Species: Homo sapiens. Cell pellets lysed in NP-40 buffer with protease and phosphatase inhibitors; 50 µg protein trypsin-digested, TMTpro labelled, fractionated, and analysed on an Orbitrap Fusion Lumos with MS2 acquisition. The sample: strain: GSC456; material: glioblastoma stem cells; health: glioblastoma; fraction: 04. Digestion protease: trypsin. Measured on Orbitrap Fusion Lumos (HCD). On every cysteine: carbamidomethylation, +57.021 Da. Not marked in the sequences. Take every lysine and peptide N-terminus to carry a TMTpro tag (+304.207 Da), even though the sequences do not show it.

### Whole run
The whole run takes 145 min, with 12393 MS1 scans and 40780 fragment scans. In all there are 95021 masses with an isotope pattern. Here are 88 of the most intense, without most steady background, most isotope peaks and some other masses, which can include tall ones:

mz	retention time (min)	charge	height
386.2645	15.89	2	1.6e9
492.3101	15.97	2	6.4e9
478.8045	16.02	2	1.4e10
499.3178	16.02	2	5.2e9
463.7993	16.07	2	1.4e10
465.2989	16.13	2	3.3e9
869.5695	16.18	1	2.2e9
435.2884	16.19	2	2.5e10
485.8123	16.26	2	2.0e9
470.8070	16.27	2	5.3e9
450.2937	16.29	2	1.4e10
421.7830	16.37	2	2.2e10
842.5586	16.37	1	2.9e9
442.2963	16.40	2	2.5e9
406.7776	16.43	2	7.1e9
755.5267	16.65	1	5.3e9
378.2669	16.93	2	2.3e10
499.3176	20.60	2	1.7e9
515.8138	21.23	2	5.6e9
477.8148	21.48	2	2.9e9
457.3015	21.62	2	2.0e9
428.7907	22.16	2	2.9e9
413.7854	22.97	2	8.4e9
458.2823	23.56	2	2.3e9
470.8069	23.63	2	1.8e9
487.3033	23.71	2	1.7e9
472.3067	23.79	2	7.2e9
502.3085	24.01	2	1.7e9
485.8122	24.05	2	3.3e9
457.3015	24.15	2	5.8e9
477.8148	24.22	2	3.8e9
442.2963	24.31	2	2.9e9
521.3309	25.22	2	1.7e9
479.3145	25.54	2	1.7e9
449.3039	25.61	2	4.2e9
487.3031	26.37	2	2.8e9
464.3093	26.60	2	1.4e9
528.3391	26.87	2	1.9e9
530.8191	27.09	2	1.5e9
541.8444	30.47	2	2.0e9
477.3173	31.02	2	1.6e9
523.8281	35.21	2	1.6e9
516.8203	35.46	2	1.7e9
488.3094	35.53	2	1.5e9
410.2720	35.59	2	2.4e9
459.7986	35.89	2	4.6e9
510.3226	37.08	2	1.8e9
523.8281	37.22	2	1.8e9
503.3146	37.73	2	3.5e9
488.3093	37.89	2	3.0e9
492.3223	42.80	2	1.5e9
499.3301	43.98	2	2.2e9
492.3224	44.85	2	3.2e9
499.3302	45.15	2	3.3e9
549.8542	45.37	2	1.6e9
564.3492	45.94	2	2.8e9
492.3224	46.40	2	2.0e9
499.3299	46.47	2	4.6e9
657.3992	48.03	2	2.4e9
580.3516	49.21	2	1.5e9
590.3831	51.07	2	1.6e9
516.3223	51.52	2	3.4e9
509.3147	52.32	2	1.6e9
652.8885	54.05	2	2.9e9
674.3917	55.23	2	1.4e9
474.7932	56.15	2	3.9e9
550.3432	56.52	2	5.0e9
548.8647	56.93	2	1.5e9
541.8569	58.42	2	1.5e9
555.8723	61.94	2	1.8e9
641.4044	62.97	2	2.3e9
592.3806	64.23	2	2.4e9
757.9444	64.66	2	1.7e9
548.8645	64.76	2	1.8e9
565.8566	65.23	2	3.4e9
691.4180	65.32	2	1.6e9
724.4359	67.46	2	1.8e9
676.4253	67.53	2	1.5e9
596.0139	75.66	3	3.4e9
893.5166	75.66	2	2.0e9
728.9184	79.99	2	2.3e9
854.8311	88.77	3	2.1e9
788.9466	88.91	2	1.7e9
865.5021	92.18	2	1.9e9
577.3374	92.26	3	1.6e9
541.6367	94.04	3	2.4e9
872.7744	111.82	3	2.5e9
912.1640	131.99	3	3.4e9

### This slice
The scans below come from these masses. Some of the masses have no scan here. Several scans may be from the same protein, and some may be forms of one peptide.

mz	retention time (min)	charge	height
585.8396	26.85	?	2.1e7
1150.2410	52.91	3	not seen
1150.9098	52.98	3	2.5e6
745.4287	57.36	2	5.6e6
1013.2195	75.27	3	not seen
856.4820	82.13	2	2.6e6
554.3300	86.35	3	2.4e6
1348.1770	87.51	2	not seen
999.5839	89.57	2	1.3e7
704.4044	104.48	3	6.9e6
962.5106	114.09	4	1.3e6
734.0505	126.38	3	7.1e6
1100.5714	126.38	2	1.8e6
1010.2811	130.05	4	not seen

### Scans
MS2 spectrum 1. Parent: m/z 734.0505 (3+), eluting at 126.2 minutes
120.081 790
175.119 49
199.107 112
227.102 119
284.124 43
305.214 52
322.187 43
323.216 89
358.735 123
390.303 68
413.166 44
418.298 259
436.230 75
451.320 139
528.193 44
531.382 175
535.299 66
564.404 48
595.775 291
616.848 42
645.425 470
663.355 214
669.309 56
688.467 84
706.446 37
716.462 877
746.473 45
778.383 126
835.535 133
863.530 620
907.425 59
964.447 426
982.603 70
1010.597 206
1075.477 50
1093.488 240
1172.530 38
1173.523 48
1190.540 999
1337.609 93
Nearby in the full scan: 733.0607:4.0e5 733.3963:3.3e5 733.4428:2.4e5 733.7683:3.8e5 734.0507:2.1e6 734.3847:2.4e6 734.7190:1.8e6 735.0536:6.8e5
Peaks accounted for:
m/z 175.119: y1 +R
m/z 322.187: y2 +F
m/z 436.230: y3 +N
m/z 535.299: y4 +V
m/z 663.355: y5 +Q
m/z 778.383: y6 +D
m/z 907.425: y7 +E
m/z 964.447: y8 +G
m/z 1093.488: y9 +E
m/z 1190.540: y10 +P
m/z 595.775: y10 2+
m/z 1337.609: y11 +F
m/z 669.309: y11 2+
m/z 418.298: b1 +I
m/z 531.382: b2 +I
m/z 645.425: b3 +N
m/z 716.462: b4 +A
m/z 863.530: b5 +F
m/z 1010.597: b6 +F
m/z 1075.477: y9-H2O
m/z 1172.530: y10-H2O
m/z 1173.523: y10-NH3
m/z 390.303: a1
m/z 688.467: a4
m/z 835.535: a5
m/z 982.603: a6
m/z 199.107: internal PE-CO
m/z 227.102: internal PE
m/z 284.124: internal PEG
m/z 413.166: internal PEGE
m/z 528.193: internal PEGED
m/z 120.081: Imm-F
m/z 305.214: intact tag
Leading candidate: IINAFFPEGEDQVNFR (very strong, 99%)
From: Calcineurin B homologous protein 1 (CHP1, Q99653)

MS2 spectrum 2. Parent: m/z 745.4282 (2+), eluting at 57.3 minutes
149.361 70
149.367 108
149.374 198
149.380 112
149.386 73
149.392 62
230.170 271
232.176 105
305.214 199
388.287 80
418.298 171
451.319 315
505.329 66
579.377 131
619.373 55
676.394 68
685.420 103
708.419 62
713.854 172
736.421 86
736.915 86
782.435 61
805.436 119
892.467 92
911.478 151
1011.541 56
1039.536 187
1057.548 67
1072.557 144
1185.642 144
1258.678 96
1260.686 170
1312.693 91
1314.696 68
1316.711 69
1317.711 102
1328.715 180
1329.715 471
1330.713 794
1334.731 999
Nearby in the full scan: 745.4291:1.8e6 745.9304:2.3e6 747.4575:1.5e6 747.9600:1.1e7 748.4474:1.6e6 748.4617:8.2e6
Peaks accounted for:
m/z 451.319: y1 +K
m/z 579.377: y2 +Q
m/z 708.419: y3 +E
m/z 1072.557: y6 +SNY
m/z 418.298: b1 +L
m/z 505.329: b2 +S
m/z 619.373: b3 +N
m/z 782.435: b4 +Y
m/z 911.478: b5 +E
m/z 1039.536: b6 +Q
m/z 1011.541: a6
m/z 736.421: p-H2O 2+
m/z 736.915: p-NH3 2+
m/z 305.214: intact tag
Leading candidate: LSNYEQK (very strong, 99%)
From: Transport and Golgi organization protein 1 homolog (MIA3, Q5JRA6)

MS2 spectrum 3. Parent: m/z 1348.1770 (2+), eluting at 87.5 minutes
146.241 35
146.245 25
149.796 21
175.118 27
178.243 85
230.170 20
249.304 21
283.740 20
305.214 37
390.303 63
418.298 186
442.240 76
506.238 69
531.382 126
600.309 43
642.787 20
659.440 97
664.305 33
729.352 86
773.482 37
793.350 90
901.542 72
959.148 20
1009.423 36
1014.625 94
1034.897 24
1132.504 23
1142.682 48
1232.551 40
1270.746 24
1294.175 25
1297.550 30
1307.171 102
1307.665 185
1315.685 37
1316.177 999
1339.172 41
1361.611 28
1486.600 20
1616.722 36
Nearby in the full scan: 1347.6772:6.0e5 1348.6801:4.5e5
Peaks accounted for:
m/z 175.118: y1 +R
m/z 506.238: y4 +PSM[+15.9949]
m/z 664.305: y6 +GT
m/z 793.350: y7 +E
m/z 1009.423: y9 +TD
m/z 418.298: b1 +L
m/z 531.382: b2 +L
m/z 659.440: b3 +Q
m/z 773.482: b4 +N
m/z 901.542: b5 +Q
m/z 1014.625: b6 +I
m/z 1142.682: b7 +Q
m/z 1270.746: b8 +Q
m/z 442.240: y4-CH4SO
m/z 600.309: y6-CH4SO
m/z 729.352: y7-CH4SO
m/z 1232.551: y11-CH4SO
m/z 1616.722: y14-CH4SO
m/z 390.303: a1
m/z 1339.172: p-NH3 2+
m/z 305.214: intact tag
Leading candidate: LLQNQIQQQTWTDEGTPSM[+15.9949]R at M+1 (very strong, 98%)
From: Leucyl-cystinyl aminopeptidase (LNPEP, Q9UIQ6)

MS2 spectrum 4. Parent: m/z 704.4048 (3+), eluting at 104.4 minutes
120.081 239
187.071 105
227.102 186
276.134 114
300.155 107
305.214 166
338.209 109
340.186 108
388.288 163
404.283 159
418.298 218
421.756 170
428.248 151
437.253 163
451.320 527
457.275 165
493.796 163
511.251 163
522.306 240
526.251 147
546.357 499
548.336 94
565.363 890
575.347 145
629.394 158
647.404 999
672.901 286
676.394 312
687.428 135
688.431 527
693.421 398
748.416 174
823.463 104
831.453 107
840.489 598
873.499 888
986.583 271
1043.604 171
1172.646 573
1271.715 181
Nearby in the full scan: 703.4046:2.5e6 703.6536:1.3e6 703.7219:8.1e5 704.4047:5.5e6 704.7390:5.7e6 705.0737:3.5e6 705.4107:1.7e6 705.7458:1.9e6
Peaks accounted for:
m/z 451.320: y1 +K
m/z 565.363: y2 +N
m/z 693.421: y3 +Q
m/z 840.489: y4 +F
m/z 418.298: b1 +I
m/z 546.357: b2 +Q
m/z 647.404: b3 +T
m/z 873.499: b5 +PE
m/z 986.583: b6 +L
m/z 1043.604: b7 +G
m/z 1172.646: b8 +E
m/z 1271.715: b9 +V
m/z 548.336: y2-NH3
m/z 676.394: y3-NH3
m/z 823.463: y4-NH3
m/z 629.394: b3-H2O
m/z 187.071: internal GE
m/z 227.102: internal PE
m/z 276.134: internal FQ
m/z 300.155: internal ELG
m/z 340.186: internal PEL
m/z 526.251: internal PELGE
m/z 120.081: Imm-F
m/z 305.214: intact tag
Leading candidate: IQTPELGEVFQNK (very strong, 99%)
From: Transport and Golgi organization protein 1 homolog (MIA3, Q5JRA6)

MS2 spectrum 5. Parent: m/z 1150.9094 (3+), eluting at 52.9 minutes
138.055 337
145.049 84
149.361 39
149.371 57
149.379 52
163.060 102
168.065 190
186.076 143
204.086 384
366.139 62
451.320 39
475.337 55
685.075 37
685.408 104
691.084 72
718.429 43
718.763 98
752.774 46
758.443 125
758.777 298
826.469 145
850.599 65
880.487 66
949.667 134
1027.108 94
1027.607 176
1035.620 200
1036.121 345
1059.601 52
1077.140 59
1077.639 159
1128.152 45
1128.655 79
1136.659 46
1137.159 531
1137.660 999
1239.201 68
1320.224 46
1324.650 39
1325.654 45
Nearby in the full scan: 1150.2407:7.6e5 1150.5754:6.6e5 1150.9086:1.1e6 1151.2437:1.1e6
Peaks accounted for:
m/z 451.320: y1 +K
m/z 850.599: b2 +LK
m/z 949.667: b3 +V
m/z 475.337: b3 2+
m/z 138.055: oxonium HexNAc fragment
m/z 168.065: oxonium HexNAc-2H2O
m/z 186.076: oxonium HexNAc-H2O
m/z 204.086: oxonium HexNAc
m/z 366.139: oxonium HexHexNAc
m/z 758.443: Y1 3+
m/z 1035.620: Y0 2+
m/z 1137.159: Y1 2+
m/z 758.777: Y1 3+ isotope
m/z 1036.121: Y0 2+ isotope
m/z 1137.660: Y1 2+ isotope
Leading candidate: LKVPESENN[+1378.4757]K at M+2 (strong, 90%)
From: Transport and Golgi organization protein 1 homolog (MIA3, Q5JRA6)

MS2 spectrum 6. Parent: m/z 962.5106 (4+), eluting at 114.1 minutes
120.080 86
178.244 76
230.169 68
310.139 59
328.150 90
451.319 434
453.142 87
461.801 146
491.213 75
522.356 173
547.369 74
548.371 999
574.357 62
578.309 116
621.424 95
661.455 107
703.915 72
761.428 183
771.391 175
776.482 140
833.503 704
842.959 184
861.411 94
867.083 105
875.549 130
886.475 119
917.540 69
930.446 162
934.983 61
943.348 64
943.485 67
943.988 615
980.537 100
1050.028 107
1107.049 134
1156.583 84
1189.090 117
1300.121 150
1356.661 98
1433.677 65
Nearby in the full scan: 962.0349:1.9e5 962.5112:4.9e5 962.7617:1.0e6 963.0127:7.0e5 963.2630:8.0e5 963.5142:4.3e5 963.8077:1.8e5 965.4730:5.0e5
Peaks accounted for:
m/z 451.319: y1 +K
m/z 548.371: y2 +P
m/z 661.455: y3 +I
m/z 776.482: y4 +D
m/z 875.549: y5 +V
m/z 461.801: b3 2+ +QGK
m/z 574.357: b5 2+ +PQ
m/z 703.915: b8 2+ +SAT
m/z 761.428: b9 2+ +D
m/z 842.959: b10 2+ +Y
m/z 886.475: b11 2+ +S
m/z 943.988: b12 2+ +D
m/z 1050.028: b14 2+ +PD
m/z 1107.049: b15 2+ +N
m/z 1156.583: b16 2+ +V
m/z 1300.121: b19 2+ +DDG
m/z 1356.661: b20 2+ +L
m/z 934.983: b12-H2O 2+
m/z 120.080: Imm-F
Leading candidate: QGKPQSATDYSDPDNVDDGLFIVDIPK (very strong, 99%)
From: Transport and Golgi organization protein 1 homolog (MIA3, Q5JRA6)

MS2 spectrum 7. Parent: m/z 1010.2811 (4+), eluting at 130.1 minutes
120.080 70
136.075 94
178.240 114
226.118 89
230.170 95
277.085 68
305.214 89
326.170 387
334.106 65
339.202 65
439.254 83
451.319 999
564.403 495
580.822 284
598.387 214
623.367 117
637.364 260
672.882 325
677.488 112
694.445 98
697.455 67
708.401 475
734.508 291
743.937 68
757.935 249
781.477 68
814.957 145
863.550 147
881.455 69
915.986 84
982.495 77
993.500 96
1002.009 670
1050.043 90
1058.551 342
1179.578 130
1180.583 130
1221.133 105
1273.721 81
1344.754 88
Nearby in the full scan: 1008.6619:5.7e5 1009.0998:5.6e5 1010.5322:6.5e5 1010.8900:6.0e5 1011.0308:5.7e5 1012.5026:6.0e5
Peaks accounted for:
m/z 451.319: y1 +K
m/z 564.403: y2 +L
m/z 677.488: y3 +L
m/z 734.508: y4 +G
m/z 863.550: y5 +E
m/z 694.445: b3 +YLL
m/z 781.477: b4 +S
m/z 580.822: b8 2+
m/z 1273.721: b9 +I
m/z 637.364: b9 2+
m/z 1344.754: b10 +A
m/z 672.882: b10 2+
m/z 708.401: b11 2+ +A
m/z 757.935: b12 2+ +V
m/z 814.957: b13 2+ +N
m/z 915.986: b15 2+ +SD
m/z 1002.009: b17 2+ +GD
m/z 1058.551: b18 2+ +L
m/z 1221.133: b21 2+ +PLD
m/z 993.500: b17-NH3 2+
m/z 1050.043: b18-NH3 2+
m/z 277.085: internal M[+15.9949]E
m/z 326.170: internal DLP
m/z 334.106: internal DAM[+15.9949]
m/z 439.254: internal DLPL
m/z 136.075: Imm-Y
m/z 305.214: intact tag
Leading candidate: YLLSHGANIAAVNSDGDLPLDLAESDAM[+15.9949]EGLLK at M+1 (very strong, 99%)
From: Protein phosphatase 1 regulatory subunit 12C (PPP1R12C, Q9BZL4)

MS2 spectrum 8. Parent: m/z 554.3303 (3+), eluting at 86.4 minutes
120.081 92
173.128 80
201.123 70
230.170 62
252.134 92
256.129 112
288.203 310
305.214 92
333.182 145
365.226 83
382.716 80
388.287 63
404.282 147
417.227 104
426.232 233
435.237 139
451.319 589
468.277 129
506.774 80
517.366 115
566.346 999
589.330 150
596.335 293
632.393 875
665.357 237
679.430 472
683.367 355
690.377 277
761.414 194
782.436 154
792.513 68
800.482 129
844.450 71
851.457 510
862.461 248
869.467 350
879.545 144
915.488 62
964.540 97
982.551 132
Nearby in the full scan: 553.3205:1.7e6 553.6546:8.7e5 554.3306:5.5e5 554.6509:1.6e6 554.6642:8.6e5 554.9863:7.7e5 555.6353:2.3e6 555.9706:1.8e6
Peaks accounted for:
m/z 451.319: y1 +K
m/z 566.346: y2 +D
m/z 679.430: y3 +L
m/z 792.513: y4 +L
m/z 879.545: y5 +S
m/z 468.277: b1 +Y
m/z 596.335: b2 +Q
m/z 683.367: b3 +S
m/z 782.436: b4 +V
m/z 869.467: b5 +S
m/z 982.551: b6 +L
m/z 665.357: b3-H2O
m/z 851.457: b5-H2O
m/z 964.540: b6-H2O
m/z 173.128: internal SL-CO
m/z 201.123: internal SL
m/z 305.214: intact tag
Leading candidate: YQSVSLLDK (very strong, 99%)
From: Leucyl-cystinyl aminopeptidase (LNPEP, Q9UIQ6)

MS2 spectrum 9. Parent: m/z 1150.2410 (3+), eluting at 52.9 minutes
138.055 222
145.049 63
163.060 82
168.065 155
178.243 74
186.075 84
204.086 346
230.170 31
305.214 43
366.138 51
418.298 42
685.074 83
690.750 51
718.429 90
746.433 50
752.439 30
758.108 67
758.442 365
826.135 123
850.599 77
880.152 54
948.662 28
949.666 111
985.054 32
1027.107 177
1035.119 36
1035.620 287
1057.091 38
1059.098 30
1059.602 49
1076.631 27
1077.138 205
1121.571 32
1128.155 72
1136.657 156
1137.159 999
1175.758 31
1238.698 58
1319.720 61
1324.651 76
Peaks accounted for:
m/z 1121.571: y7
m/z 418.298: b1 +L
m/z 850.599: b2 +K
m/z 949.666: b3 +V
m/z 1175.758: b5 +PE
m/z 138.055: oxonium HexNAc fragment
m/z 168.065: oxonium HexNAc-2H2O
m/z 186.075: oxonium HexNAc-H2O
m/z 204.086: oxonium HexNAc
m/z 366.138: oxonium HexHexNAc
m/z 690.750: Y0 3+
m/z 758.442: Y1 3+
m/z 826.135: Y2 3+
m/z 880.152: Y3 3+
m/z 1035.620: Y0 2+
m/z 1137.159: Y1 2+
m/z 1238.698: Y2 2+
m/z 1319.720: Y3 2+
m/z 305.214: intact tag
Leading candidate: LKVPESENN[+1378.4757]K (strong, 90%)
From: Transport and Golgi organization protein 1 homolog (MIA3, Q5JRA6)

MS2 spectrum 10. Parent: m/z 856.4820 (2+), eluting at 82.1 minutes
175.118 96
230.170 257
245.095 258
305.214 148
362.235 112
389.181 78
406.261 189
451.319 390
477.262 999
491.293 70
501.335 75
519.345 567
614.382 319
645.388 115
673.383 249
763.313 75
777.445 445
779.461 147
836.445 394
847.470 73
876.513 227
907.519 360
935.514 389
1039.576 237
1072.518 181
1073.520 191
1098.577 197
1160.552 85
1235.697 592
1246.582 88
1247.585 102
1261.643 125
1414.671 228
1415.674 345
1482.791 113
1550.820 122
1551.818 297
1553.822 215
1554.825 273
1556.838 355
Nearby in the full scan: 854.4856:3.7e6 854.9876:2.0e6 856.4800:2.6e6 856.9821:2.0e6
Peaks accounted for:
m/z 451.319: y1 +K
m/z 614.382: y2 +Y
m/z 777.445: y3 +Y
m/z 876.513: y4 +V
m/z 1039.576: y5 +Y
m/z 1235.697: y7 +PV
m/z 362.235: b1 +G
m/z 477.262: b2 +D
m/z 673.383: b4 +PV
m/z 836.445: b5 +Y
m/z 935.514: b6 +V
m/z 1098.577: b7 +Y
m/z 1261.643: b8 +Y
m/z 645.388: a4
m/z 907.519: a6
m/z 847.470: p-H2O 2+
m/z 305.214: intact tag
Leading candidate: GDPVYVYYK (very strong, 99%)
From: Transport and Golgi organization protein 1 homolog (MIA3, Q5JRA6)

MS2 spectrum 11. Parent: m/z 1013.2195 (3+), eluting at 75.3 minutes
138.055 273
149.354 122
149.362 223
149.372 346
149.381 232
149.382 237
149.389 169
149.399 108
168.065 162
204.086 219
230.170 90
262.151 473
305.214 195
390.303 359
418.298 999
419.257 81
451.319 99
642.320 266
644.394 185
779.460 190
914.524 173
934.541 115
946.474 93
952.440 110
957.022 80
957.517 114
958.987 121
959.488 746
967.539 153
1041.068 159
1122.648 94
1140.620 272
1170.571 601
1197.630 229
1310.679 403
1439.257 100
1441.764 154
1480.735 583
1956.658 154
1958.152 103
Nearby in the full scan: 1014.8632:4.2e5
Peaks accounted for:
m/z 262.151: y2 +SR
m/z 642.320: y6
m/z 1170.571: y12
m/z 1480.735: y15 +PNV
m/z 957.022: y16 2+ +K
m/z 1041.068: y18 2+ +PA
m/z 1197.630: y21 2+ +PES
m/z 1310.679: y23 2+ +PE
m/z 418.298: b1 +I
m/z 644.394: b3 +PE
m/z 957.517: b6 +PES
m/z 779.460: b9 2+ +PAK
m/z 934.541: b12 2+ +PNV
m/z 390.303: a1
m/z 914.524: internal PESPAK
m/z 305.214: intact tag
Leading candidate: IPEPESPAKPNVPTASTAPPADSR (strong, 90%)
From: Protein phosphatase 1 regulatory subunit 12C (PPP1R12C, Q9BZL4)

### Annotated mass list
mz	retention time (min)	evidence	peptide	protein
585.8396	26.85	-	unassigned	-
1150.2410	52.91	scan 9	LKVPESENN[+1378.4757]K	MIA3
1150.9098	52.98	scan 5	LKVPESENN[+1378.4757]K at M+2	MIA3
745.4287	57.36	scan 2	LSNYEQK	MIA3
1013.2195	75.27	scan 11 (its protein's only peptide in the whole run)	IPEPESPAKPNVPTASTAPPADSR	PPP1R12C (rests on one peptide)
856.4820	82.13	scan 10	GDPVYVYYK	MIA3
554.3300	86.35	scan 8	YQSVSLLDK	LNPEP
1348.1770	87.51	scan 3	LLQNQIQQQTWTDEGTPSM[+15.9949]R at M+1	LNPEP
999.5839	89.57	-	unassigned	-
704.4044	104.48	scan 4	IQTPELGEVFQNK	MIA3
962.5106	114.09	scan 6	QGKPQSATDYSDPDNVDDGLFIVDIPK	MIA3
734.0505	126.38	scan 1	IINAFFPEGEDQVNFR	CHP1
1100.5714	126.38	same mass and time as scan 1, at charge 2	IINAFFPEGEDQVNFR	CHP1
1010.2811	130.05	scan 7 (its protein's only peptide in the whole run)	YLLSHGANIAAVNSDGDLPLDLAESDAM[+15.9949]EGLLK at M+1	PPP1R12C (rests on one peptide)

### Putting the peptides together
- Scans 2, 4, 5, 6, 9 and 10: 5 peptides of Transport and Golgi organization protein 1 homolog (MIA3, Q5JRA6). These scans cover residues 69-77, 238-247, 425-451, 836-848 and 1234-1240 of its 1907 residues.
- Scans 3 and 8: 2 peptides of Leucyl-cystinyl aminopeptidase (LNPEP, Q9UIQ6). These scans cover residues 668-676 and 798-817 of its 1025 residues.
- Scans 7 and 11: 2 peptides of Protein phosphatase 1 regulatory subunit 12C (PPP1R12C, Q9BZL4). These scans cover residues 152-184 and 504-527 of its 782 residues.